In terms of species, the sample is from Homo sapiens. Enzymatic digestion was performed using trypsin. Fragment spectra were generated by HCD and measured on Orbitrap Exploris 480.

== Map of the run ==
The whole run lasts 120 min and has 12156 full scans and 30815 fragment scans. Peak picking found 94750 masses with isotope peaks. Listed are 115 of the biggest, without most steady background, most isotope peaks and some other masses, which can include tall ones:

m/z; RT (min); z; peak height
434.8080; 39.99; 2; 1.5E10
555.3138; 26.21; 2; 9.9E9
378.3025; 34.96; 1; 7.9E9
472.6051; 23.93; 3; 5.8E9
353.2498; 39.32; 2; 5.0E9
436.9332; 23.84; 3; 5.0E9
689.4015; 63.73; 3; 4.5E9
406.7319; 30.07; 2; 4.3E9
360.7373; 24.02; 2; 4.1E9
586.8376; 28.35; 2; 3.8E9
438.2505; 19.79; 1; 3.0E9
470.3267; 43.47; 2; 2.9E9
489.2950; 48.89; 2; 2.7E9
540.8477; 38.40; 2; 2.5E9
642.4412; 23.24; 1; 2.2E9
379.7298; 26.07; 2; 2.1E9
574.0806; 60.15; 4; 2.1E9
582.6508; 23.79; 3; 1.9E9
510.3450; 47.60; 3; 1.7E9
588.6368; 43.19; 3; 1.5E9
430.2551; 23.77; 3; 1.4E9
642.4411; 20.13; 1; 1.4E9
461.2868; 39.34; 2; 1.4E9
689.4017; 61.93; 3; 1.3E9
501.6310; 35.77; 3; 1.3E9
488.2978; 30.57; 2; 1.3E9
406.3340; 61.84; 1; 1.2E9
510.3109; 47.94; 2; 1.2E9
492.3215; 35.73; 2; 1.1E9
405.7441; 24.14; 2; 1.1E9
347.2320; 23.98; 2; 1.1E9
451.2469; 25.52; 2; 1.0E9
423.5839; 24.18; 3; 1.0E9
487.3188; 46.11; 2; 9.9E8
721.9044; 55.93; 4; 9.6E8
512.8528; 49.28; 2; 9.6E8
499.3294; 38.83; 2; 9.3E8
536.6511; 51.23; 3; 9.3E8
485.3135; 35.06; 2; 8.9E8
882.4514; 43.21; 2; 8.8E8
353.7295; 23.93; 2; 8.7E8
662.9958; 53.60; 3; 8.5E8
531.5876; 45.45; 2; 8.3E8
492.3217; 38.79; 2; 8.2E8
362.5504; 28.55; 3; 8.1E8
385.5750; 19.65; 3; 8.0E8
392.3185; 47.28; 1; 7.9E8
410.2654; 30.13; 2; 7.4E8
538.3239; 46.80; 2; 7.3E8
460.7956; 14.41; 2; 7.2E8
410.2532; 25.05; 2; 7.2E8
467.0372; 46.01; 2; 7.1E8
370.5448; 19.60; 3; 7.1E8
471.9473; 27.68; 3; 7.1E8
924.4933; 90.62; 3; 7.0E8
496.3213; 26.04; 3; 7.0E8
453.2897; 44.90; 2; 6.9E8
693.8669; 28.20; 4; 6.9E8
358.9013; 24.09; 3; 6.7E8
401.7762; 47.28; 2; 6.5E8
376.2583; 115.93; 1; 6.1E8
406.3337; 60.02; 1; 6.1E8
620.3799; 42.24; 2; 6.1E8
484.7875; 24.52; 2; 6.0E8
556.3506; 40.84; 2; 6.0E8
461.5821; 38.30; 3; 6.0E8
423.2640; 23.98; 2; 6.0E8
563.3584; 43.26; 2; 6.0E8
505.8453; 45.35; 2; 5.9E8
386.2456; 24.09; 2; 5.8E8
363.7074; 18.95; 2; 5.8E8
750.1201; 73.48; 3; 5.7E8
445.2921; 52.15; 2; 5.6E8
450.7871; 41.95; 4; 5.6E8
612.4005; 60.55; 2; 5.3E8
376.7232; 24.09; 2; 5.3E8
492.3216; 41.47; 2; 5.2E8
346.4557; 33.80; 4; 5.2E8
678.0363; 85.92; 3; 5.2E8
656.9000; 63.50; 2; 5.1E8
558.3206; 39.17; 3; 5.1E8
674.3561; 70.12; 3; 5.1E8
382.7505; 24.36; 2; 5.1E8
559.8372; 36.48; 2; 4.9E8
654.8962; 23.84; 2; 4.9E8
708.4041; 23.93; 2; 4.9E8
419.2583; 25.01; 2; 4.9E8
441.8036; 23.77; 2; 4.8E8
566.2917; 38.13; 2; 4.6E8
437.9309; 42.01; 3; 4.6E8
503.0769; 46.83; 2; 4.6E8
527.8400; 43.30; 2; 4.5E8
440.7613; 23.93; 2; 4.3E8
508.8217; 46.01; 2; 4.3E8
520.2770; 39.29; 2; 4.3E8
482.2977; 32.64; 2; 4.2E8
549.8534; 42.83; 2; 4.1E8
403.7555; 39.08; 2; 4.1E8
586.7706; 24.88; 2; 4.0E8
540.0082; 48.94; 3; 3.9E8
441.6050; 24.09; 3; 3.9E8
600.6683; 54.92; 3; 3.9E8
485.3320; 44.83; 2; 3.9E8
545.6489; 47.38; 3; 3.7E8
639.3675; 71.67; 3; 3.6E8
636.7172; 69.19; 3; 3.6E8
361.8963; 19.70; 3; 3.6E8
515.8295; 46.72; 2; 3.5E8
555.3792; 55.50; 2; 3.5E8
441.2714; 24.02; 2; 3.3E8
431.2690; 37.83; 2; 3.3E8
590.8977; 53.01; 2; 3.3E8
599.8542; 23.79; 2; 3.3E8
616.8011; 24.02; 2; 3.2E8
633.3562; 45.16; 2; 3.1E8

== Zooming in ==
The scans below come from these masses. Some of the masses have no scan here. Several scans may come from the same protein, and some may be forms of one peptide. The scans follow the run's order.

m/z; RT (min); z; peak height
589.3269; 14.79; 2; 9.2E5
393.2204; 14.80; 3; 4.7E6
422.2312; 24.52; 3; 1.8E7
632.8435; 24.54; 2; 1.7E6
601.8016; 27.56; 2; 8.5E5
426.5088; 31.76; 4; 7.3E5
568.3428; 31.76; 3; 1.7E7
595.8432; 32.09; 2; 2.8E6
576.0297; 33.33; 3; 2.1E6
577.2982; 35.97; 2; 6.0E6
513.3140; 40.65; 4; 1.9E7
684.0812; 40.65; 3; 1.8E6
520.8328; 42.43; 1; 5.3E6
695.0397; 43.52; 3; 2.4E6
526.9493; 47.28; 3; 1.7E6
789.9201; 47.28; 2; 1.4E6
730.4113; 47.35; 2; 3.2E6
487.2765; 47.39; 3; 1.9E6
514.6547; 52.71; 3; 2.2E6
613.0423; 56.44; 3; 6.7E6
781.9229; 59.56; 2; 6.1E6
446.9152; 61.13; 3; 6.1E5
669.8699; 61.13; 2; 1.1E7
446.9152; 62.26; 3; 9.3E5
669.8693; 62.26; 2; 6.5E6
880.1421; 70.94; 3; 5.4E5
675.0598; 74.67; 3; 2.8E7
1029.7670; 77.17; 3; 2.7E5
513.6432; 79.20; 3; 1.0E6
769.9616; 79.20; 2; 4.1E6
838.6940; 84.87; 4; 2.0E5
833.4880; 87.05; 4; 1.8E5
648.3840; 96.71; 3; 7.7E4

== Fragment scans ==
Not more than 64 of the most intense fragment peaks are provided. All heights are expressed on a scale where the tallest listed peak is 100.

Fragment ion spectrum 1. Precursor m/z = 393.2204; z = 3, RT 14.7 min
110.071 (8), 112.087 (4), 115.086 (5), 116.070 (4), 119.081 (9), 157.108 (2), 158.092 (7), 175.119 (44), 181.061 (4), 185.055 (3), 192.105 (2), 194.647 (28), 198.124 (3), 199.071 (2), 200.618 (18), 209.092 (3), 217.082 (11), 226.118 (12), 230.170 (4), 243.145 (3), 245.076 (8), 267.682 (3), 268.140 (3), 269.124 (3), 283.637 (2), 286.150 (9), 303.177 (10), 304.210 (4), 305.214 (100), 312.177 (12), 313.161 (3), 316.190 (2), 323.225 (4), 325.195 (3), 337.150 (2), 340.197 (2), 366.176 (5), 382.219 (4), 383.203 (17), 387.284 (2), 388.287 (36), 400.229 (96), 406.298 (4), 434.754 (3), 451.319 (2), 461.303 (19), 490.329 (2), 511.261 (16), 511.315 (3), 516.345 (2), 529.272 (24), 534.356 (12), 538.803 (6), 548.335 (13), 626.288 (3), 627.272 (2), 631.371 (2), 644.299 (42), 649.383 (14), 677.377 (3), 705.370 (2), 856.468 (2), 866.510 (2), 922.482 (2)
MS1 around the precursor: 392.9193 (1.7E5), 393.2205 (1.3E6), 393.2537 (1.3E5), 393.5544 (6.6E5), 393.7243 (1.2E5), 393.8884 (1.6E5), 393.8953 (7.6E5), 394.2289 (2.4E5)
Peak identities:
- y1 +R, 175.119
- y2 +Q, 303.177
- y3 +P, 400.229
- y3++, 200.618
- y4 +E, 529.272
- y5 +D, 644.299
- y6++ +K[TMTpro], 538.803
- b2 +TK[TMTpro], 534.356
- b2++, 267.682
- b3 +D, 649.383
- b3++, 325.195
- y1-H2O, 157.108
- y1-NH3, 158.092
- y2-NH3, 286.150
- y3-H2O, 382.219
- y3-NH3, 383.203
- y3-NH3++, 192.105
- y4-H2O, 511.261
- y5-H2O, 626.288
- y5-NH3, 627.272
- b2-H2O, 516.345
- b3-H2O, 631.371
- b3-H2O++, 316.190
- internal PQ-CO, 198.124
- internal DE-CO, 217.082
- internal PQ, 226.118
- internal DE, 245.076
- internal K[TMTpro]D, 548.335
- internal K[TMTpro]DE, 677.377
- R-NH3 immonium, 112.087
- tag ion, 305.214
Top hit: TK[TMTpro]DEPQR
Conf.: secure

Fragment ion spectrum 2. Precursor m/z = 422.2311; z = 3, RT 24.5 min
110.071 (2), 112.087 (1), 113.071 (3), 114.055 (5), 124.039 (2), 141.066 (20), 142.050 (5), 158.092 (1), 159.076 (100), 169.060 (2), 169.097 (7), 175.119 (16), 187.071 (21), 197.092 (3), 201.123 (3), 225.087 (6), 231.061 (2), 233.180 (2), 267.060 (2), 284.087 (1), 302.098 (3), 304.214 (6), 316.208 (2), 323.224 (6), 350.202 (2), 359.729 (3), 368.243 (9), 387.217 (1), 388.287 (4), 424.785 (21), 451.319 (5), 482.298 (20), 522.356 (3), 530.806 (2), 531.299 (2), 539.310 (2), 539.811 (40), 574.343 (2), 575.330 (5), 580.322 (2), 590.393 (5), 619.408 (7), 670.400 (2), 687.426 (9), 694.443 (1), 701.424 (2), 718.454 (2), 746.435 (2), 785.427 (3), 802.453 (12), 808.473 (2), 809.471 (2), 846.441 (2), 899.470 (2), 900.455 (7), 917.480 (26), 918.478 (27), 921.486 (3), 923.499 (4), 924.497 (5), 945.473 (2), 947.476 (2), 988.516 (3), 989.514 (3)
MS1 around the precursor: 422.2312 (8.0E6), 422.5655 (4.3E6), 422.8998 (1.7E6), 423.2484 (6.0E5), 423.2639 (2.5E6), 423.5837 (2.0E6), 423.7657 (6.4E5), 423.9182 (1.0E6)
Peak identities:
- y1 +R, 175.119
- y2++ +K[TMTpro], 304.214
- y3++ +Q, 368.243
- y4++ +L, 424.785
- y5++ +D, 482.298
- y6++ +D, 539.811
- y7++ +A, 575.330
- b2 +DA, 187.071
- b3 +D, 302.098
- y1-NH3, 158.092
- y2-NH3, 590.393
- y3-NH3, 718.454
- y3-NH3++, 359.729
- y6-H2O++, 530.806
- y6-NH3++, 531.299
- b2-H2O, 169.060
- b3-H2O, 284.087
- a2, 159.076
- internal DD, 231.061
- R-NH3 immonium, 112.087
Top hit: DADDLQK[TMTpro]R
Conf.: secure

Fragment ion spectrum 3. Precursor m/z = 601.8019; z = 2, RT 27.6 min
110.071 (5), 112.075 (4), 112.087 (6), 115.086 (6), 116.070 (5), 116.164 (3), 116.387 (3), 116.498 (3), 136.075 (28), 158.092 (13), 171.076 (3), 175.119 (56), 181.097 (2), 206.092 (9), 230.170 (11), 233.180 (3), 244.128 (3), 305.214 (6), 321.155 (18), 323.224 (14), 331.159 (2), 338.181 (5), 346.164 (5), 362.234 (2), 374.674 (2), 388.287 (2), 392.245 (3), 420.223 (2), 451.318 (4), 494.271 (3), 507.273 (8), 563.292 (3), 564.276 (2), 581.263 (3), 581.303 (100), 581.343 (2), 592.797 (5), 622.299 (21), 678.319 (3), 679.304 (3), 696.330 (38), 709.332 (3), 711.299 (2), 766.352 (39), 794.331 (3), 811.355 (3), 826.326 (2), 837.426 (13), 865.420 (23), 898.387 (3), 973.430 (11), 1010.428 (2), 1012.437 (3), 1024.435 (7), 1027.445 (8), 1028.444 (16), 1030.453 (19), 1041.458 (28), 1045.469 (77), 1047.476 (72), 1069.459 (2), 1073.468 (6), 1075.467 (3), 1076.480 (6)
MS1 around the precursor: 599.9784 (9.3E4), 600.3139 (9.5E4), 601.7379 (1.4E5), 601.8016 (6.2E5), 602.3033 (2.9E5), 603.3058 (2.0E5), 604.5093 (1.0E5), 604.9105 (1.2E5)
Peak identities:
- y1 +R, 175.119
- y2 +Y, 338.181
- y4 +GV, 494.271
- y5 +S, 581.303
- y6 +D, 696.330
- y7 +N[Deamidated], 811.355
- b1 +[TMTpro]-S, 392.245
- b2 +N[Deamidated], 507.273
- b3 +D, 622.299
- b4 +S, 709.332
- b5 +G, 766.352
- b6 +V, 865.420
- y1-NH3, 158.092
- y2-NH3, 321.155
- y3-NH3, 420.223
- y5-H2O, 563.292
- y5-NH3, 564.276
- y6-H2O, 678.319
- y6-NH3, 679.304
- y7-NH3, 794.331
- a6, 837.426
- precursor-H2O++, 592.797
- internal SGV, 244.128
- R-NH3 immonium, 112.087
- Y immonium, 136.075
- tag ion, 305.214
Top hit: [TMTpro]-SN[Deamidated]DSGVYR
Conf.: secure

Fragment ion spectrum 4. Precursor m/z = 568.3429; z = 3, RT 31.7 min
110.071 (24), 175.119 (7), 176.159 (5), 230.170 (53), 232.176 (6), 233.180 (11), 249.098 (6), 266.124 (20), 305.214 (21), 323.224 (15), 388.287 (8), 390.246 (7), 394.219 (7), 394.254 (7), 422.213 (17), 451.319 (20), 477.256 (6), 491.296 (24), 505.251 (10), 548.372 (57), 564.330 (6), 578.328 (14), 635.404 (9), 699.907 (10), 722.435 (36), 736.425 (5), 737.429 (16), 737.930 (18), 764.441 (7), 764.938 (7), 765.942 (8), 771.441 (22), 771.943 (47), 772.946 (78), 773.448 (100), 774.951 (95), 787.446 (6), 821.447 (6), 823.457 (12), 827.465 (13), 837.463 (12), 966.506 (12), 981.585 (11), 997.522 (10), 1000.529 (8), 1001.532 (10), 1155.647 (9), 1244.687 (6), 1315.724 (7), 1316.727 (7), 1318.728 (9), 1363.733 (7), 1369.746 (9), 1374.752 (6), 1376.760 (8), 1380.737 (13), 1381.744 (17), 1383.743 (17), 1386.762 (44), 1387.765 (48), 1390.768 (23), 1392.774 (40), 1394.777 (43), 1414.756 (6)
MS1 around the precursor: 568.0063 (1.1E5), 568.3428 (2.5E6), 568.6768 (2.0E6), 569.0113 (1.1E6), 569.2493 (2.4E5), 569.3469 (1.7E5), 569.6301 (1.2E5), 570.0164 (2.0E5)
Peak identities:
- y1 +K[TMTpro], 451.319
- y2 +P, 548.372
- y3 +S, 635.404
- y4 +S, 722.435
- y5 +D, 837.463
- y6 +E, 966.506
- b3 +[TMTpro]-K[TMTpro]ED, 981.585
- b3++, 491.296
- b5 +SS, 1155.647
- b5++, 578.328
- tag ion, 305.214
Top hit: [TMTpro]-K[TMTpro]EDSSPK[TMTpro]
Conf.: secure

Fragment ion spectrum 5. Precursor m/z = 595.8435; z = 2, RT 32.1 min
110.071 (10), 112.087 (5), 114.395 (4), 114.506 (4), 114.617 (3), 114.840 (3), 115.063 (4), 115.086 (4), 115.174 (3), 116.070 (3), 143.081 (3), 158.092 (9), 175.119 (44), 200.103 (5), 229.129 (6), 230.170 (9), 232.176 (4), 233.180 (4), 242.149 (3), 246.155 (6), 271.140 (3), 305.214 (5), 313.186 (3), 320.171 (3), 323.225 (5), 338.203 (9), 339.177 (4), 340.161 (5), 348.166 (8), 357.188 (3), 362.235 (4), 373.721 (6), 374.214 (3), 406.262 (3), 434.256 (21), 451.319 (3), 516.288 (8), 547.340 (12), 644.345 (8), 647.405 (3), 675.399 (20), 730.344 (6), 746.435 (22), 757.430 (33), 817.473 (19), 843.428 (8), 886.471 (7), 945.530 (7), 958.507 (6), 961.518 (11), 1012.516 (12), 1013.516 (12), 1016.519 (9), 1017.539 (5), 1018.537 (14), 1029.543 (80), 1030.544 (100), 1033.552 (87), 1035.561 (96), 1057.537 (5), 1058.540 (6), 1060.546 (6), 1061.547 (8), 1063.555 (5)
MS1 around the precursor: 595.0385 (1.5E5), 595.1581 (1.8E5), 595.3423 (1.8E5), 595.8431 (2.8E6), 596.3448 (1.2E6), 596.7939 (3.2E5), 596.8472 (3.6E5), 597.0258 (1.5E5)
Peak identities:
- y1 +R, 175.119
- y2 +A, 246.155
- y3 +Q, 374.214
- y5 +AA, 516.288
- y6 +Q, 644.345
- y7 +L, 757.430
- b1 +[TMTpro]-E, 434.256
- b2 +L, 547.340
- b3 +Q, 675.399
- b4 +A, 746.435
- b5 +A, 817.473
- b6 +Q, 945.530
- y1-NH3, 158.092
- y2-NH3, 229.129
- y3-NH3, 357.188
- a1, 406.262
- a3, 647.405
- internal QAA, 271.140
- internal LQA, 313.186
- R-NH3 immonium, 112.087
- tag ion, 305.214
Top hit: [TMTpro]-ELQAAQAR
Conf.: secure

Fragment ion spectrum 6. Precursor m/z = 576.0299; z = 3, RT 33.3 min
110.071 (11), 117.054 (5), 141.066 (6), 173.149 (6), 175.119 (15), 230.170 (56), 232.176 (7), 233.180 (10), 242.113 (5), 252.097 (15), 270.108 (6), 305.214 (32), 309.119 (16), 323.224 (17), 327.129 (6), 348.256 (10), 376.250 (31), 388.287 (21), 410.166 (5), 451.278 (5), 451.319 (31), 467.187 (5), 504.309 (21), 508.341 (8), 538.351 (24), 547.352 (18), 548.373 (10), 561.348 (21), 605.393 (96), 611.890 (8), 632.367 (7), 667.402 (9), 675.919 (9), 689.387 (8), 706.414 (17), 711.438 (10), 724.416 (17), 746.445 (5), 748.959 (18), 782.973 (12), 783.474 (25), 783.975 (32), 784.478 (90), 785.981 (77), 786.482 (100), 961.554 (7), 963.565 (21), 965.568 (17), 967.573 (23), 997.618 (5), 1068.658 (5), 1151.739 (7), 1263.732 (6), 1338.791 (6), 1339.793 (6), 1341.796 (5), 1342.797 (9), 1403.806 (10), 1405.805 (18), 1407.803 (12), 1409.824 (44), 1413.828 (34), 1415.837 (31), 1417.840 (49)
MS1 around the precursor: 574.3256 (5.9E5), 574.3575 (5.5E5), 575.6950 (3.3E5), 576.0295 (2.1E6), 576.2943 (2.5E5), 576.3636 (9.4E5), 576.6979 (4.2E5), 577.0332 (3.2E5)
Peak identities:
- y1 +K[TMTpro], 451.319
- y2 +G, 508.341
- y3 +P, 605.393
- y6 +GGK[TMTpro], 1151.739
- y7++ +A, 611.890
- y8++ +Q, 675.919
- b1 +[TMTpro]-A, 376.250
- b2 +Q, 504.309
- b4 +AG, 632.367
- b5 +G, 689.387
- b6++ +K[TMTpro], 561.348
- y8-NH3++, 667.402
- a1, 348.256
- a3, 547.352
- tag ion, 305.214
Top hit: [TMTpro]-AQAGGK[TMTpro]PGK[TMTpro]
Conf.: secure

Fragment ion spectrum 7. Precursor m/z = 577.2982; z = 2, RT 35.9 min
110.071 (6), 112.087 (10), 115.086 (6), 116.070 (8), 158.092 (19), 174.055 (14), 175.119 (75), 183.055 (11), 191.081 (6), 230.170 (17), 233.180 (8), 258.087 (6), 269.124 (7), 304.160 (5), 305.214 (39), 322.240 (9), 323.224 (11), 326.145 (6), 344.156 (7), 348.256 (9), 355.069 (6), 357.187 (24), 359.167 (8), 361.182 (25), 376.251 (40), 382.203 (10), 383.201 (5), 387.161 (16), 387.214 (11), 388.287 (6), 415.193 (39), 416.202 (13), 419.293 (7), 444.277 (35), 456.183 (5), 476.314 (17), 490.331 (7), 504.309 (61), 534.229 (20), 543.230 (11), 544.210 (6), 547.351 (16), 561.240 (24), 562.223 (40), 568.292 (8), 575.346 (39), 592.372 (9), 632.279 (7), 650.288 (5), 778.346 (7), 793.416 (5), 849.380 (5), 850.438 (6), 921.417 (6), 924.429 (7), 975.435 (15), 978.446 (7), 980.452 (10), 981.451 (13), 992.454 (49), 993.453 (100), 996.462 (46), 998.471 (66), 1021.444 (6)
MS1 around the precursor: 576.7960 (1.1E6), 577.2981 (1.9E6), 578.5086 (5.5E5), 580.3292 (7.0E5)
Peak identities:
- y1 +R, 175.119
- y2 +E, 304.160
- y3 +G, 361.182
- y5 +AW[Dioxidation], 650.288
- y6 +Q, 778.346
- b1 +[TMTpro]-A, 376.251
- b2 +Q, 504.309
- b3 +A, 575.346
- b4 +W[Dioxidation], 793.416
- b5 +G, 850.438
- y1-NH3, 158.092
- y3-NH3, 344.156
- y4-H2O, 561.240
- y4-NH3, 562.223
- y5-H2O, 632.279
- a1, 348.256
- a2, 476.314
- a3, 547.351
- precursor-H2O++, 568.292
- R-NH3 immonium, 112.087
- tag ion, 305.214
Top hit: [TMTpro]-AQAW[Dioxidation]GER
Conf.: probable

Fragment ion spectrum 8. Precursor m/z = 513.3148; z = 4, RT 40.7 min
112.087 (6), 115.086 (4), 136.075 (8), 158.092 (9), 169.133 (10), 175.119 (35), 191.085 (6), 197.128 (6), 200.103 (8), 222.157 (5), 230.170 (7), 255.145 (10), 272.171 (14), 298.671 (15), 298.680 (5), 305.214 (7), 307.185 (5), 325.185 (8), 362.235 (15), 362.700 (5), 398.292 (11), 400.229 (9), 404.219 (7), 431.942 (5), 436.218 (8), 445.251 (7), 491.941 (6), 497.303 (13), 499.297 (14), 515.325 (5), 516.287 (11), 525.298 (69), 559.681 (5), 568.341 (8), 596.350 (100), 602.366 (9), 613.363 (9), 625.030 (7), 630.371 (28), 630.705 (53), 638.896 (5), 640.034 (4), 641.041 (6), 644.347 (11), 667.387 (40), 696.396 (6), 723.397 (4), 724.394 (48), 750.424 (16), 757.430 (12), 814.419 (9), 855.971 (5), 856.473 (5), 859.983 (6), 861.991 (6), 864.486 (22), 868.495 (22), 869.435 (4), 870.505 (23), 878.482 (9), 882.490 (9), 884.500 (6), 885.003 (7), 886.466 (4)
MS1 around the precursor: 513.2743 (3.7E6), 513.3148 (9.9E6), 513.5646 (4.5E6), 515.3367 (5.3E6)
Against scan 5, this peptide measures about 859.56 Da heavier. The peaks in common include that scan's y1, y5, y6 and y7.
Peak identities:
- y1 +R, 175.119
- y4 +AQA, 445.251
- y5 +A, 516.287
- y6 +Q, 644.347
- y7 +L, 757.430
- y8 +E, 886.466
- b6+++, 431.942
- b10+++, 559.681
- b11+++ +Q, 602.366
- y1-NH3, 158.092
- b2-NH3, 515.325
- b6-NH3++, 638.896
- R-NH3 immonium, 112.087
- tag ion, 305.214
Top hit: [TMTpro]-ARLSK[TMTpro]ELQAAQAR
Conf.: probable
Likely co-fragmented peptide: [TMTpro]-GYAQM[Oxidation]APVQPR/3 at m/z 513.27, with y2 272.171, y3 400.229, y4 499.297, b2 525.298, y5 596.350, y6 667.387, b4 724.394, y7 814.419

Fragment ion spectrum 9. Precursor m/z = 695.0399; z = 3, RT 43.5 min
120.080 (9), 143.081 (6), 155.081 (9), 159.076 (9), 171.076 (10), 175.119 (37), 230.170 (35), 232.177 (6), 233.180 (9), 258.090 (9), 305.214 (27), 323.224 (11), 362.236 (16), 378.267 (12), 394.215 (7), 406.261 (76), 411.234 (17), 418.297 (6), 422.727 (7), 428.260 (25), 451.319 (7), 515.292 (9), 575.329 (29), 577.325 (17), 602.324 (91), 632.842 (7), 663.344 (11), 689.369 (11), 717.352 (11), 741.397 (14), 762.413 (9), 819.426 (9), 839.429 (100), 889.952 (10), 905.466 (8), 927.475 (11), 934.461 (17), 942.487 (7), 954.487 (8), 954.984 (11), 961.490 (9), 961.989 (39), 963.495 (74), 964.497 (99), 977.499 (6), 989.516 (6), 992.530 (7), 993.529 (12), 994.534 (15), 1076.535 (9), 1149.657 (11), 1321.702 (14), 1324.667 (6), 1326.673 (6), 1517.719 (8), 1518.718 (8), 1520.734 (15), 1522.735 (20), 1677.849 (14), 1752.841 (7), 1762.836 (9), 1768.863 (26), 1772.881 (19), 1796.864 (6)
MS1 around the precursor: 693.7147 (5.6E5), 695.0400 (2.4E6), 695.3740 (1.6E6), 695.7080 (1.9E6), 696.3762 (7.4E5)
Peak identities:
- y1 +R, 175.119
- y4 +PGV, 428.260
- y5 +S, 515.292
- y6 +S, 602.324
- y7 +D, 717.352
- y8 +K[TMTpro], 1149.657
- y8++, 575.329
- y9++ +D, 632.842
- y10 +G, 1321.702
- y13 +PC[Carbamidomethyl]V, 1677.849
- y13++, 839.429
- b1 +[TMTpro]-T, 406.261
- b3 +PC[Carbamidomethyl], 663.344
- b4 +V, 762.413
- b5 +G, 819.426
- b6 +D, 934.461
- b8++ +K[TMTpro]D, 741.397
- b12++, 905.466
- y4-NH3, 411.234
- a1, 378.267
- precursor-NH3+++, 689.369
- internal PG, 155.081
- internal PC[Carbamidomethyl], 258.090
- tag ion, 305.214
Top hit: [TMTpro]-TPC[Carbamidomethyl]VGDK[TMTpro]DSSPGVR
Conf.: secure

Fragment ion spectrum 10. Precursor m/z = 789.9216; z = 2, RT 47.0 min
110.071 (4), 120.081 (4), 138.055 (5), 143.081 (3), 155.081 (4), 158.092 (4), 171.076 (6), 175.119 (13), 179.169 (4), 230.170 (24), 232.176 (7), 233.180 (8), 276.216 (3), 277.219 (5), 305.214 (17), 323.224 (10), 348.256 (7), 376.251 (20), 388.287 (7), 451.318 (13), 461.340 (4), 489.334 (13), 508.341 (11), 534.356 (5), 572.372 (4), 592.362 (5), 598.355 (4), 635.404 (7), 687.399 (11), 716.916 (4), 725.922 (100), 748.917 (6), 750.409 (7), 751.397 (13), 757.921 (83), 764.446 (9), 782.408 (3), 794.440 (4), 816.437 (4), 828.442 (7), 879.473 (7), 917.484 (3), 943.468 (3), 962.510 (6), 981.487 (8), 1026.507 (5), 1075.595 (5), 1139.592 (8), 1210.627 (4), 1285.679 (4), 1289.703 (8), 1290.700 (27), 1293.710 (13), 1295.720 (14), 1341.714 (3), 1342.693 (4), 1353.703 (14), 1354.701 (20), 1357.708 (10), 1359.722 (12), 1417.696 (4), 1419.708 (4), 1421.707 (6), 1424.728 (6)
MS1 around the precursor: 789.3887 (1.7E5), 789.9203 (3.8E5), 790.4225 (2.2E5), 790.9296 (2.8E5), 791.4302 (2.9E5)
Peak identities:
- y1 +K[TMTpro], 451.318
- y2 +M[Oxidation], 598.355
- y4 +ET, 828.442
- y5 +D, 943.468
- b1 +[TMTpro]-A, 376.251
- b2 +L, 489.334
- b4 +M[Oxidation]D, 751.397
- b6 +ET, 981.487
- y2-CH4SO, 534.356
- y3-CH4SO, 635.404
- y4-CH4SO, 764.446
- y5-CH4SO, 879.473
- y6-CH4SO, 1026.507
- y7-CH4SO, 1139.592
- b3-CH4SO, 572.372
- b4-CH4SO, 687.399
- b5-CH4SO, 816.437
- b6-CH4SO, 917.484
- a1, 348.256
- a2, 461.340
- precursor-CH4SO++, 757.921
- tag ion, 305.214
Top hit: [TMTpro]-ALM[Oxidation]DETM[Oxidation]K[TMTpro]
Conf.: probable

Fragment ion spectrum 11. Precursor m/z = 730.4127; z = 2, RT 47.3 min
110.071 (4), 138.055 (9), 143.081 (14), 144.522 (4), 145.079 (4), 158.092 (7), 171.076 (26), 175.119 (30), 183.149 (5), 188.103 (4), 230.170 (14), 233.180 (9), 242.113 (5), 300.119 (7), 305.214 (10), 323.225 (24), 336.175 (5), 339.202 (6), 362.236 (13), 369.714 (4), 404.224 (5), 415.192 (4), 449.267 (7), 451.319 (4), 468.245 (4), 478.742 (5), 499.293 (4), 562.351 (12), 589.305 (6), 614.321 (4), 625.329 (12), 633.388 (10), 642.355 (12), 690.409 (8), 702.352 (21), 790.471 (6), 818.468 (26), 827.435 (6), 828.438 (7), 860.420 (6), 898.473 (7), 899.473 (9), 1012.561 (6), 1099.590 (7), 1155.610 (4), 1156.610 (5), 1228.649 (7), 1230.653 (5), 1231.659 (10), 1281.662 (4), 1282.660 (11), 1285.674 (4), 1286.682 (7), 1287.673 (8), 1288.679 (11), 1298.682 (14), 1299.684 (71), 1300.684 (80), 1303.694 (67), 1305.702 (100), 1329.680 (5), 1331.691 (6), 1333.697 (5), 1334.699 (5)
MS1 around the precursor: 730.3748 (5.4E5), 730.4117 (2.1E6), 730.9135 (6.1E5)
Peak identities:
- y1 +R, 175.119
- y5, 642.355
- y7 +GQ, 827.435
- y8 +A, 898.473
- b1 +[TMTpro]-G, 362.236
- b2 +S, 449.267
- b3 +L, 562.351
- b4 +A, 633.388
- b5 +G, 690.409
- b6 +Q, 818.468
- y1-NH3, 158.092
- y3-NH3, 415.192
- y5-NH3, 625.329
- a6, 790.471
- tag ion, 305.214
Top hit: [TMTpro]-GSLAGQPLQER
Conf.: secure

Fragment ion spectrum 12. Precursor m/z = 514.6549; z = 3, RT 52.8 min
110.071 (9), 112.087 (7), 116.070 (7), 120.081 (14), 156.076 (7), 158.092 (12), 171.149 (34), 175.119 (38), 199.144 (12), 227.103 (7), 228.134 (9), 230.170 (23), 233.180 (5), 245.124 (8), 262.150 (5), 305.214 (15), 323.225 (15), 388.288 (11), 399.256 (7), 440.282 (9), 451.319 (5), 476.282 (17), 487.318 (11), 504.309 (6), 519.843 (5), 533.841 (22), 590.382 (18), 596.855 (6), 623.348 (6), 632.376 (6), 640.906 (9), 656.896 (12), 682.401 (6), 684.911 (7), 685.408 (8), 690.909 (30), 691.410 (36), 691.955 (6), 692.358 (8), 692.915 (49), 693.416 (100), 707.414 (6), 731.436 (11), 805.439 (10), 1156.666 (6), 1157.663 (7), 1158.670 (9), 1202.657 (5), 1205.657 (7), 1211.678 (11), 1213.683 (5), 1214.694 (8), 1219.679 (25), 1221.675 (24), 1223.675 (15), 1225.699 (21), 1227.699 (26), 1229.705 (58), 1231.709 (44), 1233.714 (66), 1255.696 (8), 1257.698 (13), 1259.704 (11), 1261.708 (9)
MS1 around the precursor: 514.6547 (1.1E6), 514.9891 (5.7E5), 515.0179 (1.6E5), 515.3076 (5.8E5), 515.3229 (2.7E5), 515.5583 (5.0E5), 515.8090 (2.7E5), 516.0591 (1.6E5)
Peak identities:
- y1 +R, 175.119
- y2 +S, 262.150
- y4 +LT, 476.282
- y6 +SE, 692.358
- y7 +L, 805.439
- b4++, 533.841
- b5++ +L, 590.382
- b6++ +T, 640.906
- y1-NH3, 158.092
- y2-NH3, 245.124
- R-NH3 immonium, 112.087
- tag ion, 305.214
Top hit: [TMTpro]-K[TMTpro]LSELTSR
Conf.: probable

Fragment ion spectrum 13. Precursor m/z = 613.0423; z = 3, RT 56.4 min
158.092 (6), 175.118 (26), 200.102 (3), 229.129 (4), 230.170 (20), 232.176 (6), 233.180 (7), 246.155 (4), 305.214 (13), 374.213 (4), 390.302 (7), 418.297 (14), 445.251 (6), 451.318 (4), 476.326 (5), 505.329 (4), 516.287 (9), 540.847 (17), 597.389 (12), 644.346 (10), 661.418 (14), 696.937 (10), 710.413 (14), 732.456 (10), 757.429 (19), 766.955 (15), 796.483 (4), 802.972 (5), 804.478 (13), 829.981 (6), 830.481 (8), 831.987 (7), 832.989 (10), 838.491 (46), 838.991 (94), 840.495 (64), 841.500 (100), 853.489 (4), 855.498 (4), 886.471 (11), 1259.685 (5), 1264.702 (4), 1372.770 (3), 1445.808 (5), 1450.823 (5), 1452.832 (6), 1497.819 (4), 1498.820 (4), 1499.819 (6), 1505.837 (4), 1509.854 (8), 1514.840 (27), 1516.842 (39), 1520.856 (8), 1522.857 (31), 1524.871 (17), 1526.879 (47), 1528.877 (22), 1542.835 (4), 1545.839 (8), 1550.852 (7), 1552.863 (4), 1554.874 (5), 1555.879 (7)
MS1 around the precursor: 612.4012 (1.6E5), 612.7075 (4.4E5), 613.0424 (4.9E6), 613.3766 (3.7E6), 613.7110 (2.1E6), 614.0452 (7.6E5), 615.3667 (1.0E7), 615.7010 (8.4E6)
Compared with scan 8, the neutral mass is about 213.13 Da lighter. Shared peaks include scan 8's y1, y4, y5, y6 and y7.
Peak identities:
- y1 +R, 175.118
- y2 +A, 246.155
- y3 +Q, 374.213
- y4 +A, 445.251
- y5 +A, 516.287
- y6 +Q, 644.346
- y7 +L, 757.429
- y10++ +SK[TMTpro]E[Methyl], 710.413
- b1 +[TMTpro]-L, 418.297
- b2 +S, 505.329
- b4++ +K[TMTpro]E[Methyl], 540.847
- b5++ +L, 597.389
- b6++ +Q, 661.418
- b7++ +A, 696.937
- b8++ +A, 732.456
- b9++ +Q, 796.483
- y1-NH3, 158.092
- y2-NH3, 229.129
- a1, 390.302
- tag ion, 305.214
Top hit: [TMTpro]-LSK[TMTpro]E[Methyl]LQAAQAR
Conf.: uncertain

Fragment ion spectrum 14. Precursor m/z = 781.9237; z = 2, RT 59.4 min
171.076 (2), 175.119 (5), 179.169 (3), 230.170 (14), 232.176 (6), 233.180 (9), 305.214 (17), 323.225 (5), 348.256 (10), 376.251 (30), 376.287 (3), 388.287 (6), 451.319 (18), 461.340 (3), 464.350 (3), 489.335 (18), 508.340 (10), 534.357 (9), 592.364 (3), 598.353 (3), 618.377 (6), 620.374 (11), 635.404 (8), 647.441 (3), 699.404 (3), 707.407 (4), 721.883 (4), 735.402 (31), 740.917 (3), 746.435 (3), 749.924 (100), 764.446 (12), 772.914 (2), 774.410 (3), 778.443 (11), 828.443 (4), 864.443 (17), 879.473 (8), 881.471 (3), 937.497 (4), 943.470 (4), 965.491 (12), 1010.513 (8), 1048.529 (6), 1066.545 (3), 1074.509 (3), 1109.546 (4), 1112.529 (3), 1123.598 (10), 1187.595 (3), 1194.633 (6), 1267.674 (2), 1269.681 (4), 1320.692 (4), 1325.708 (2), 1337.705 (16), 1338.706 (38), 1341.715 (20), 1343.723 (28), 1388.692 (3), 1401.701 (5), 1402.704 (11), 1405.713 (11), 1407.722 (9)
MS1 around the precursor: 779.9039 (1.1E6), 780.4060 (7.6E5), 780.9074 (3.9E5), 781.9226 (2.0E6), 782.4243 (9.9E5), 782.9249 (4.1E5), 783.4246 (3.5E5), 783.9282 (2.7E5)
Relative to scan 10, this peptide measures about 16.00 Da lighter. Shared peaks include scan 10's b1, b2, y1, y2, y4 and y5. Moved by the same mass: that scan's b4 to 735.402, b6 to 965.491.
Peak identities:
- y1 +K[TMTpro], 451.319
- y2 +M[Oxidation], 598.353
- y3 +T, 699.404
- y4 +E, 828.443
- y5 +D, 943.470
- y6 +M, 1074.509
- y7 +L, 1187.595
- b1 +[TMTpro]-A, 376.251
- b2 +L, 489.335
- b3 +M, 620.374
- b4 +D, 735.402
- b5 +E, 864.443
- b6 +T, 965.491
- b7 +M[Oxidation], 1112.529
- y2-CH4SO, 534.357
- y3-CH4SO, 635.404
- y4-CH4SO, 764.446
- y5-CH4SO, 879.473
- y6-CH4SO, 1010.513
- y7-CH4SO, 1123.598
- b7-CH4SO, 1048.529
- a1, 348.256
- a2, 461.340
- a4, 707.407
- a6, 937.497
- precursor-CH4SO++, 749.924
- precursor-H2O++, 772.914
- tag ion, 305.214
Top hit: [TMTpro]-ALMDETM[Oxidation]K[TMTpro]
Conf.: secure

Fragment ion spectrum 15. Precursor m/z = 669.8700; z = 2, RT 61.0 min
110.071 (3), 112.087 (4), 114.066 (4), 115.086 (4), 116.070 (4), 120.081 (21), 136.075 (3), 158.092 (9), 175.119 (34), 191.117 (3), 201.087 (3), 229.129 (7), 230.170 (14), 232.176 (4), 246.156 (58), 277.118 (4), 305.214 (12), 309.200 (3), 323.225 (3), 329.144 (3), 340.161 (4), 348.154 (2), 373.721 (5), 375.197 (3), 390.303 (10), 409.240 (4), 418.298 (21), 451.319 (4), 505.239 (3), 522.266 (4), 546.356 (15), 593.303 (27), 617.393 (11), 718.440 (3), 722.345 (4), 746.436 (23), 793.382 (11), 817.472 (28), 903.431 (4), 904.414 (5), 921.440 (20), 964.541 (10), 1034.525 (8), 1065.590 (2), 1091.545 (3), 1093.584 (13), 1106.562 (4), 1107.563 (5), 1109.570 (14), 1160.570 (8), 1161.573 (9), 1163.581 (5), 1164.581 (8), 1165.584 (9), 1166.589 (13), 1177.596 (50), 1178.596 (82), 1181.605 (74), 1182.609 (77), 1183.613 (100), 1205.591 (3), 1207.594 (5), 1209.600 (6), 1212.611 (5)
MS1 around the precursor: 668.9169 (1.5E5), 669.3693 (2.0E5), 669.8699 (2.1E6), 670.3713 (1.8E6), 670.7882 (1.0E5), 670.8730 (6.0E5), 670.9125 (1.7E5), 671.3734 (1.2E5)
Peak identities:
- y1 +R, 175.119
- y2 +A, 246.156
- y3 +Q[Deamidated], 375.197
- y4 +F, 522.266
- y5 +A, 593.303
- y6 +E, 722.345
- y7 +A, 793.382
- y8 +Q, 921.440
- b1 +[TMTpro]-L, 418.298
- b2 +Q, 546.356
- b3 +A, 617.393
- b4 +E, 746.436
- b5 +A, 817.472
- b6 +F, 964.541
- b7 +Q[Deamidated], 1093.584
- y1-NH3, 158.092
- y2-NH3, 229.129
- y4-NH3, 505.239
- y8-H2O, 903.431
- y8-NH3, 904.414
- a1, 390.303
- a4, 718.440
- a7, 1065.590
- internal QAE, 329.144
- internal EAF, 348.154
- R-NH3 immonium, 112.087
- F immonium, 120.081
- tag ion, 305.214
Top hit: [TMTpro]-LQAEAFQ[Deamidated]AR
Conf.: secure

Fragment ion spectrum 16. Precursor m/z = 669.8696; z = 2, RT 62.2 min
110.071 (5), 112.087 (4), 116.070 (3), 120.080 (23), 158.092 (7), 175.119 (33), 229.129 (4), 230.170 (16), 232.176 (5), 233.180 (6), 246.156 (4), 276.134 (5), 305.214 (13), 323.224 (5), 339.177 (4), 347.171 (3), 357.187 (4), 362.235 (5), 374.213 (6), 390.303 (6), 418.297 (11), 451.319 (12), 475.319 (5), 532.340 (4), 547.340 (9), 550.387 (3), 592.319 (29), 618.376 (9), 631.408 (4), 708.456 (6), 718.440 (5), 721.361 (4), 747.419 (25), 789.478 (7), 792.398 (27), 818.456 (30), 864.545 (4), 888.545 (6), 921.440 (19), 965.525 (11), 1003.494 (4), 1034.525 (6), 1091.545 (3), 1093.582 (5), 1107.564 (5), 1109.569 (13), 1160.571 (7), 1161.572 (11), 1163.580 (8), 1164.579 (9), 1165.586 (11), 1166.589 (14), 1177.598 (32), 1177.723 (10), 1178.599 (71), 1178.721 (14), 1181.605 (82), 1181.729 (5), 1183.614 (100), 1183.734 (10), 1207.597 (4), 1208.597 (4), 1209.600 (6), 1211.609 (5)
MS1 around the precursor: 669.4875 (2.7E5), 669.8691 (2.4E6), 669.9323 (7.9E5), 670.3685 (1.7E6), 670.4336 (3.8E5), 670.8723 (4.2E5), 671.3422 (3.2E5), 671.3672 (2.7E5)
The same precursor as scan 15. A modification may sit on another residue here, which would move the fragments between the two sites. Recurring here: scan 15's b1, b7, y1, y2 and y8.
Peak identities:
- y1 +R, 175.119
- y2 +A, 246.156
- y3 +Q, 374.213
- y5 +AF, 592.319
- y6 +E, 721.361
- y7 +A, 792.398
- y8 +Q[Deamidated], 921.440
- b1 +[TMTpro]-L, 418.297
- b2 +Q[Deamidated], 547.340
- b3 +A, 618.376
- b4 +E, 747.419
- b5 +A, 818.456
- b6 +F, 965.525
- b7 +Q, 1093.582
- y1-NH3, 158.092
- y2-NH3, 229.129
- y3-NH3, 357.187
- a1, 390.303
- internal AFQ, 347.171
- R-NH3 immonium, 112.087
- F immonium, 120.080
- tag ion, 305.214
Top hit: [TMTpro]-LQ[Deamidated]AEAFQAR
Conf.: secure

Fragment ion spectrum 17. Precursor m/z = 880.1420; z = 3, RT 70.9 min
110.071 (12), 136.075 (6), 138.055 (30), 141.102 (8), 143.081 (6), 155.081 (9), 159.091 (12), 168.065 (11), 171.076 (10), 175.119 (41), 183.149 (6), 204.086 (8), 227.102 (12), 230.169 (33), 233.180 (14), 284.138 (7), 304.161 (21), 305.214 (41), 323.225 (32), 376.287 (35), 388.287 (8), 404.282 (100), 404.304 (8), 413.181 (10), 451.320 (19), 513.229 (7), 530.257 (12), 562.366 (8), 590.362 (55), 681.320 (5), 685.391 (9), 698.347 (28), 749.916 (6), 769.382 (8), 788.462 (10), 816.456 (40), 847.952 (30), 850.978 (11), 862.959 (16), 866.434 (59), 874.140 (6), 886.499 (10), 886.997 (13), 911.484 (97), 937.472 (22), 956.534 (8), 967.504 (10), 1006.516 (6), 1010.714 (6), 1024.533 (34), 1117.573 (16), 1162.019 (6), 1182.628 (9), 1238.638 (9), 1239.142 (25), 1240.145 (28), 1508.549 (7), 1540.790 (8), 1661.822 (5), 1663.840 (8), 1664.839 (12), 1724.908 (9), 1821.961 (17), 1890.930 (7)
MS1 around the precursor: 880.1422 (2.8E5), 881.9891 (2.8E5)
Peak identities:
- y1 +R, 175.119
- y2 +E, 304.161
- y4 +PE, 530.257
- y6 +PA, 698.347
- y7 +A, 769.382
- y8 +P, 866.434
- y9 +A, 937.472
- y10++ +K[TMTpro], 685.391
- y11++ +E, 749.916
- y13 +PE, 1724.908
- y13++, 862.959
- y14 +P, 1821.961
- y14++, 911.484
- y16++ +PE, 1024.533
- y17++ +W, 1117.573
- b1 +[TMTpro]-V, 404.282
- b2 +W, 590.362
- b4 +PE, 816.456
- b9++, 850.978
- b10++ +A, 886.499
- y4-NH3, 513.229
- y6-NH3, 681.320
- a1, 376.287
- a2, 562.366
- a4, 788.462
- precursor-NH3+++, 874.140
- internal PE, 227.102
- internal WP, 284.138
- internal WPE, 413.181
- internal PPEEK[TMTpro]A, 956.534
- W immonium, 159.091
- tag ion, 305.214
- b10++ iso1, 886.997
Top hit: [TMTpro]-VWPEPPEEK[TMTpro]APAPAPEER picked at isotope +1
Conf.: secure

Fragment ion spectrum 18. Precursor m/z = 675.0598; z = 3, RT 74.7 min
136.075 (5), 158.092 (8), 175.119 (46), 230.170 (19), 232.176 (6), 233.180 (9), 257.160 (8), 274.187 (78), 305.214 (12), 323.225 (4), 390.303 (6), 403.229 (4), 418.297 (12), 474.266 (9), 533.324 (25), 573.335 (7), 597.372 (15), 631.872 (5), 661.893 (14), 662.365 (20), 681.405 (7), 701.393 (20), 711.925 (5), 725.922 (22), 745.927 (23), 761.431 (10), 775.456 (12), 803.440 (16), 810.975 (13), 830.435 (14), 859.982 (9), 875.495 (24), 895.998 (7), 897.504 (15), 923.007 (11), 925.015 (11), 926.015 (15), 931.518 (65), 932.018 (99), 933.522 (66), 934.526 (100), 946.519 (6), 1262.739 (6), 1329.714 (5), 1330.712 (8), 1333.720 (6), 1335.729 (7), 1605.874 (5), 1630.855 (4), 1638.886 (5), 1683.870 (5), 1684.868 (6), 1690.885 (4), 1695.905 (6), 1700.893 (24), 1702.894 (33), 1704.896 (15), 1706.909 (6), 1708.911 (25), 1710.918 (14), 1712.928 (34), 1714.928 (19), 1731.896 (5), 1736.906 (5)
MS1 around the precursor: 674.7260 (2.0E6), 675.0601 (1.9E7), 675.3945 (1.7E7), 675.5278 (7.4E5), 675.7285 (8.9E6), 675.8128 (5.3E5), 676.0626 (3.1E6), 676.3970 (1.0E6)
Peak identities:
- y1 +R, 175.119
- y2 +V, 274.187
- y3 +E, 403.229
- y4 +A, 474.266
- y5 +V, 573.335
- y6 +Q, 701.393
- y7 +E, 830.435
- y8 +K[TMTpro], 1262.739
- y8++, 631.872
- y9++ +V, 681.405
- y10++ +E, 745.927
- y11 +D, 1605.874
- y11++, 803.440
- b1 +[TMTpro]-L, 418.297
- b2 +D, 533.324
- b3 +E, 662.365
- b4 +V, 761.431
- b5++ +K[TMTpro], 597.372
- b6++ +E, 661.893
- b7++ +Q, 725.922
- b8++ +V, 775.456
- b9++ +A, 810.975
- b10++ +E, 875.495
- y1-NH3, 158.092
- y2-NH3, 257.160
- a1, 390.303
- tag ion, 305.214
Top hit: [TMTpro]-LDEVK[TMTpro]EQVAEVR
Conf.: secure

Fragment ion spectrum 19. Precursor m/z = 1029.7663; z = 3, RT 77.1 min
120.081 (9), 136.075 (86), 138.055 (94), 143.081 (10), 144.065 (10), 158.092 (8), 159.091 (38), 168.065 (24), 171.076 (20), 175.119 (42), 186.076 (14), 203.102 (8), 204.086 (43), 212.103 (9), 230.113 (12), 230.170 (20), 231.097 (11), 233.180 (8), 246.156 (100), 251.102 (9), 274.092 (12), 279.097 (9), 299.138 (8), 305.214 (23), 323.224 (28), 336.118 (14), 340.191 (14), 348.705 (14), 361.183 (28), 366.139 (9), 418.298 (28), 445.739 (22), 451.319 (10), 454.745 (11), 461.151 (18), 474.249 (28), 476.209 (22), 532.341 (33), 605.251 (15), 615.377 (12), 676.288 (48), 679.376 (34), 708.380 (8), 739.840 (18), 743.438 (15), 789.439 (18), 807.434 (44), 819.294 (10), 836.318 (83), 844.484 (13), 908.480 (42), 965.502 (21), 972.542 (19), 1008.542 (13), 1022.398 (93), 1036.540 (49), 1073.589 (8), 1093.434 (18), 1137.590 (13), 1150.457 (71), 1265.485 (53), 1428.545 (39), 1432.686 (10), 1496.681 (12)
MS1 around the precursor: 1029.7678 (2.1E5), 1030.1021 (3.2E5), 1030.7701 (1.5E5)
Peak identities:
- y1 +R, 175.119
- y2 +A, 246.156
- y3 +D, 361.183
- y4 +D, 476.209
- y5 +E, 605.251
- y6 +A, 676.288
- y7 +C[Carbamidomethyl], 836.318
- y8 +W, 1022.398
- y9 +A, 1093.434
- y10 +G, 1150.457
- y11 +D, 1265.485
- y12 +Y, 1428.545
- b1 +[TMTpro]-L, 418.298
- b2 +N, 532.341
- b3 +M[Oxidation], 679.376
- b4 +Q, 807.434
- b5 +T, 908.480
- b6 +G, 965.502
- b7 +A, 1036.540
- b8 +T, 1137.590
- b11 +EDD, 1496.681
- y1-NH3, 158.092
- y7-NH3, 819.294
- b3-CH4SO, 615.377
- b4-CH4SO, 743.438
- b5-CH4SO, 844.484
- b7-CH4SO, 972.542
- b8-CH4SO, 1073.589
- b11-CH4SO, 1432.686
- a7, 1008.542
- internal TE-CO, 203.102
- internal QT-H2O, 212.103
- internal QT, 230.113
- internal TE, 231.097
- internal DY-CO, 251.102
- internal DY, 279.097
- internal YDG, 336.118
- internal TEDD, 461.151
- Y immonium, 136.075
- W immonium, 159.091
- tag ion, 305.214
Top hit: [TMTpro]-LNM[Oxidation]QTGATEDDYYDGAWC[Carbamidomethyl]AEDDAR
Conf.: secure

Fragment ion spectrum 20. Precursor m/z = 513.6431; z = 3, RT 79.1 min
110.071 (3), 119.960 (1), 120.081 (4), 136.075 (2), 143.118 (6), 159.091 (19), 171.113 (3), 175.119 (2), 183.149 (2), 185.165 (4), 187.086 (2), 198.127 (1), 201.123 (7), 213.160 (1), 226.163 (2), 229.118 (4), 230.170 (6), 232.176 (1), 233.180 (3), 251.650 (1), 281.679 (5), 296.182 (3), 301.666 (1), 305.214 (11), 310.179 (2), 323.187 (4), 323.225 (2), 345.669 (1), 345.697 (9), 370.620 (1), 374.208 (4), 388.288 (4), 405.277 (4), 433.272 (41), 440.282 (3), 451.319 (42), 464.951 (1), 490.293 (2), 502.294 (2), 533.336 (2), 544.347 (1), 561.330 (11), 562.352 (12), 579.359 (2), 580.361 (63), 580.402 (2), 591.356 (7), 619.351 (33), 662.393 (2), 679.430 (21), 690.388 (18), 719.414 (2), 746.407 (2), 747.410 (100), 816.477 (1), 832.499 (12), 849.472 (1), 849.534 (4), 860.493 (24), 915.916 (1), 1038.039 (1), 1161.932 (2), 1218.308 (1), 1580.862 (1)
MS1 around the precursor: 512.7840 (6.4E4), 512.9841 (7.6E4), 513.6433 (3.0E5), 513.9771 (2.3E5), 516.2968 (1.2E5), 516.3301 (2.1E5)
Peak identities:
- y1 +K[TMTpro], 451.319
- y1++, 226.163
- y2 +E, 580.361
- y3 +V, 679.430
- y5 +GL, 849.534
- b1 +[TMTpro]-Q, 433.272
- b2 +W, 619.351
- b3 +A, 690.388
- b4 +G, 747.410
- b5 +L, 860.493
- y2-H2O, 562.352
- y2-H2O++, 281.679
- a1, 405.277
- a2, 591.356
- a3, 662.393
- a4, 719.414
- a5, 832.499
- internal GL-CO, 143.118
- internal GL, 171.113
- internal LV-CO, 185.165
- internal VE-CO, 201.123
- internal LV, 213.160
- internal VE, 229.118
- W immonium, 159.091
- tag ion, 305.214
Top hit: [TMTpro]-QWAGLVEK[TMTpro]
Conf.: secure

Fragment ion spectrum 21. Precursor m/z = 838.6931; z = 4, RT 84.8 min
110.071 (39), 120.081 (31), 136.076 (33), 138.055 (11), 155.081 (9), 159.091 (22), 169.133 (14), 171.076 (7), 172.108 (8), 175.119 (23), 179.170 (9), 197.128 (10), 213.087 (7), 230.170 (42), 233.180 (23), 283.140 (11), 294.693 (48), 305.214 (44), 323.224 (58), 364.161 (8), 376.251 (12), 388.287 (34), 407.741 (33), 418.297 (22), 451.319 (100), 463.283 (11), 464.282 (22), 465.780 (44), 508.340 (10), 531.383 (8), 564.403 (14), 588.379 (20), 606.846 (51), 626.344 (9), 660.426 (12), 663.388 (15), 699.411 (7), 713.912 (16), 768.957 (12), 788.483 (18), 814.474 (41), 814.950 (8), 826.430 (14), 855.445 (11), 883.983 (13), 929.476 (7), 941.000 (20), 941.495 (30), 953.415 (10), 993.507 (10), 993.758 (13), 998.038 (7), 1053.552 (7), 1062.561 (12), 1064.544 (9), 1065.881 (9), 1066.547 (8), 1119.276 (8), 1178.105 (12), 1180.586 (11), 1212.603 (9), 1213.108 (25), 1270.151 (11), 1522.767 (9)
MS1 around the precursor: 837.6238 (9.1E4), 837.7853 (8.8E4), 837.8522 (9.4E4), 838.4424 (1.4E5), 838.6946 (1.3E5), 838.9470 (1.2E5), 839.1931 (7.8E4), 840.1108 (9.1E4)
Peak identities:
- y1 +K[TMTpro], 451.319
- y2 +H, 588.379
- y2++, 294.693
- y4 +PE, 814.474
- y4++, 407.741
- y5++ +L, 464.282
- b1 +[TMTpro]-L, 418.297
- b2 +L, 531.383
- b3 +E, 660.426
- b4 +Q, 788.483
- b10++, 941.000
- b15++, 1212.603
- y3-H2O, 699.411
- y15-NH3++, 1180.586
- b12-NH3++, 1053.552
- internal PEH, 364.161
- H immonium, 110.071
- W immonium, 159.091
- tag ion, 305.214
- b10++ iso1, 941.495
- b15++ iso1, 1213.108
Top hit: [TMTpro]-LLEQWEK[TMTpro]DDDIEEGDLPEHK[TMTpro] picked at isotope +1
Conf.: probable

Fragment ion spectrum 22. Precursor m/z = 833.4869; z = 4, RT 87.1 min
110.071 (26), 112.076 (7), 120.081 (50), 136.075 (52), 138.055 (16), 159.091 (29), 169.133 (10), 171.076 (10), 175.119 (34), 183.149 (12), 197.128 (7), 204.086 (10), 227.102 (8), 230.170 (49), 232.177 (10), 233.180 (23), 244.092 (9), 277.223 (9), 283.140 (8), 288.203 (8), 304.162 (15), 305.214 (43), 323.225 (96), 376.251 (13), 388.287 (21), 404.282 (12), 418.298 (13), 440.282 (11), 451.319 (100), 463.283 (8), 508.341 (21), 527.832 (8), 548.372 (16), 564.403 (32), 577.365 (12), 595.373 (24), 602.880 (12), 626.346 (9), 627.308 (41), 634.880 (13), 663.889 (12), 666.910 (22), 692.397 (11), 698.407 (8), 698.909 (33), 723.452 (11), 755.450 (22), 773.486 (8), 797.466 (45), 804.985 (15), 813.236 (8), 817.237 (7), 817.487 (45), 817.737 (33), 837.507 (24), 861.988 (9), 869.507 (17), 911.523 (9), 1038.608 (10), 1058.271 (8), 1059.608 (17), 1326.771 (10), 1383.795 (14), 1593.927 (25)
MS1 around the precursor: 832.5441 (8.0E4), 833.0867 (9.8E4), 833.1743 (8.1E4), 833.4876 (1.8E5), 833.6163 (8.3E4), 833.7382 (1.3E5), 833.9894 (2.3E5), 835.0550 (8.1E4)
Peak identities:
- y1 +R, 175.119
- y2 +E, 304.162
- y5 +PPE, 627.308
- y6 +K[TMTpro], 1059.608
- y9 +PGL, 1326.771
- y9++, 663.889
- y10 +G, 1383.795
- y10++, 692.397
- y12 +PL, 1593.927
- y12++, 797.466
- y13++ +E, 861.988
- y14++ +V, 911.523
- b4++, 527.832
- b5++ +V, 577.365
- b6++ +D, 634.880
- b7++ +Q, 698.909
- b8++ +L, 755.450
- b9++ +V, 804.985
- b10++ +E, 869.507
- precursor-CH4SO++++, 817.487
- tag ion, 305.214
- precursor-CH4SO++++ iso1, 817.737
Top hit: [TMTpro]-K[TMTpro]M[Oxidation]GLVDQLVEPLGPGLK[TMTpro]PPEER
Conf.: secure

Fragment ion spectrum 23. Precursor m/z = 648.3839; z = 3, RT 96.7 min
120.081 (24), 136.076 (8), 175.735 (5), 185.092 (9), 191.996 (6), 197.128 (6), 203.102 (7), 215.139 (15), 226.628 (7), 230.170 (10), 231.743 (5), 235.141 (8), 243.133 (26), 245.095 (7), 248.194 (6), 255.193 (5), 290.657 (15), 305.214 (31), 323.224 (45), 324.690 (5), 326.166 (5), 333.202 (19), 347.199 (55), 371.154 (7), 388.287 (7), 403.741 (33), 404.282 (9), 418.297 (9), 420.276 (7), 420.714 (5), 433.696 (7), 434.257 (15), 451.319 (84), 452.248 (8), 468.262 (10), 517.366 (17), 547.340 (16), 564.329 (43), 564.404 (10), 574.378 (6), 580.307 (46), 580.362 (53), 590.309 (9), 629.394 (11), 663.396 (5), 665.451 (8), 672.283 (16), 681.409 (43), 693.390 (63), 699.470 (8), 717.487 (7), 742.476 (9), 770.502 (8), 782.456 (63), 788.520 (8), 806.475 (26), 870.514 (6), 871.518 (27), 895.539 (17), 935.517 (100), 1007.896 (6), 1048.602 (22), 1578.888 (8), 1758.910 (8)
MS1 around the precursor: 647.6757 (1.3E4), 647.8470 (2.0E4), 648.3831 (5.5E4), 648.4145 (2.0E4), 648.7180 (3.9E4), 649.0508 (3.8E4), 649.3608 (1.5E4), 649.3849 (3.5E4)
Peak identities:
- y1 +K[TMTpro], 451.319
- y2 +E, 580.362
- y3 +T, 681.409
- y4 +T, 782.456
- y5 +I, 895.539
- b1 +[TMTpro]-M[Oxidation], 452.248
- b2 +Q, 580.307
- b3 +L, 693.390
- b4 +L, 806.475
- b5 +E, 935.517
- b6 +I, 1048.602
- y3-H2O, 663.396
- b3-CH4SO, 629.394
- b4-CH4SO, 742.476
- b5-CH4SO, 871.518
- internal TT-H2O, 185.092
- internal IT-H2O, 197.128
- internal TT, 203.102
- internal IT, 215.139
- internal LE, 243.133
- tag ion, 305.214
Top hit: [TMTpro]-M[Oxidation]QLLEIITTEK[TMTpro]
Conf.: secure

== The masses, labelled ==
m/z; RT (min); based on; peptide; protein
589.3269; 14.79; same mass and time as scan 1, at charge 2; TK[TMTpro]DEPQR; CD9
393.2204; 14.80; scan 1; TK[TMTpro]DEPQR; CD9
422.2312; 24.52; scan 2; DADDLQK[TMTpro]R; APOE
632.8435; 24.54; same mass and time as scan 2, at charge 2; DADDLQK[TMTpro]R; APOE
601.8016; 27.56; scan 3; [TMTpro]-SN[Deamidated]DSGVYR; ACAN
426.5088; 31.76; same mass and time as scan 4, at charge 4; [TMTpro]-K[TMTpro]EDSSPK[TMTpro]; AEBP1
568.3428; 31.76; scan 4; [TMTpro]-K[TMTpro]EDSSPK[TMTpro]; AEBP1
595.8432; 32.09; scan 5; [TMTpro]-ELQAAQAR; APOE (or a close relative)
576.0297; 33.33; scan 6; [TMTpro]-AQAGGK[TMTpro]PGK[TMTpro]; AEBP1
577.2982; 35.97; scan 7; [TMTpro]-AQAW[Dioxidation]GER; APOE
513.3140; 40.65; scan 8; [TMTpro]-ARLSK[TMTpro]ELQAAQAR; APOE
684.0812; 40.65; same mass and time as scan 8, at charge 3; [TMTpro]-ARLSK[TMTpro]ELQAAQAR; APOE
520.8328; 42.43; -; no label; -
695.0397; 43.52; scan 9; [TMTpro]-TPC[Carbamidomethyl]VGDK[TMTpro]DSSPGVR; ACAN
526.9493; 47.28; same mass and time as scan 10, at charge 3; [TMTpro]-ALM[Oxidation]DETM[Oxidation]K[TMTpro]; APOE
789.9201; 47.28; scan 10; [TMTpro]-ALM[Oxidation]DETM[Oxidation]K[TMTpro]; APOE
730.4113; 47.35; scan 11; [TMTpro]-GSLAGQPLQER; APOE
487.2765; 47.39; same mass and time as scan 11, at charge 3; [TMTpro]-GSLAGQPLQER; APOE
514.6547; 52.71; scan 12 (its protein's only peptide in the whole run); [TMTpro]-K[TMTpro]LSELTSR; LIMS2 (rests on one peptide)
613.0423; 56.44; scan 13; [TMTpro]-LSK[TMTpro]E[Methyl]LQAAQAR (uncertain); APOE, if the peptide is right
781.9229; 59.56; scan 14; [TMTpro]-ALMDETM[Oxidation]K[TMTpro]; APOE
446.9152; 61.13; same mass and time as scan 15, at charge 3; [TMTpro]-LQAEAFQ[Deamidated]AR; APOE
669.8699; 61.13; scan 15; [TMTpro]-LQAEAFQ[Deamidated]AR; APOE
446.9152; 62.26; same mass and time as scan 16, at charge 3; [TMTpro]-LQ[Deamidated]AEAFQAR; APOE
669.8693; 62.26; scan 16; [TMTpro]-LQ[Deamidated]AEAFQAR; APOE
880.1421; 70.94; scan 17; [TMTpro]-VWPEPPEEK[TMTpro]APAPAPEER picked at isotope +1; AEBP1
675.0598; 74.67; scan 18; [TMTpro]-LDEVK[TMTpro]EQVAEVR; APOE
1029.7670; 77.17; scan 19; [TMTpro]-LNM[Oxidation]QTGATEDDYYDGAWC[Carbamidomethyl]AEDDAR; AEBP1
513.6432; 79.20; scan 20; [TMTpro]-QWAGLVEK[TMTpro]; APOE
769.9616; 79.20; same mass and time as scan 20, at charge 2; [TMTpro]-QWAGLVEK[TMTpro]; APOE
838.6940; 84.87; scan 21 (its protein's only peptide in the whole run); [TMTpro]-LLEQWEK[TMTpro]DDDIEEGDLPEHK[TMTpro] picked at isotope +1; MESD (rests on one peptide)
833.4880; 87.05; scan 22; [TMTpro]-K[TMTpro]M[Oxidation]GLVDQLVEPLGPGLK[TMTpro]PPEER; HADHA
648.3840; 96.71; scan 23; [TMTpro]-M[Oxidation]QLLEIITTEK[TMTpro]; HADHA

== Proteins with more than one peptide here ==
- Scans 2, 5, 7, 8, 10, 11, 14, 15, 16, 18 and 20: 9 peptides of Apolipoprotein E (APOE, P02649). These scans cover residues 80-87, 109-121, 169-176, 214-231, 247-258, 270-278 and 293-300 of its 317 residues. 1 of the peptides could also come from a close relative. Scan 13 may belong here too.
- Scans 3 and 9: 2 peptides of Aggrecan core protein (ACAN, P16112). These scans cover residues 125-132 and 543-556 of its 2530 residues.
- Scans 4, 6, 17 and 19: 4 peptides of Adipocyte enhancer-binding protein 1 (AEBP1, Q8IUX7). These scans cover residues 69-77, 269-286, 344-350 and 417-440 of its 1158 residues.
- Scans 22 and 23: 2 peptides of Trifunctional enzyme subunit alpha, mitochondrial (HADHA, P40939). These scans cover residues 214-235 and 506-516 of its 763 residues.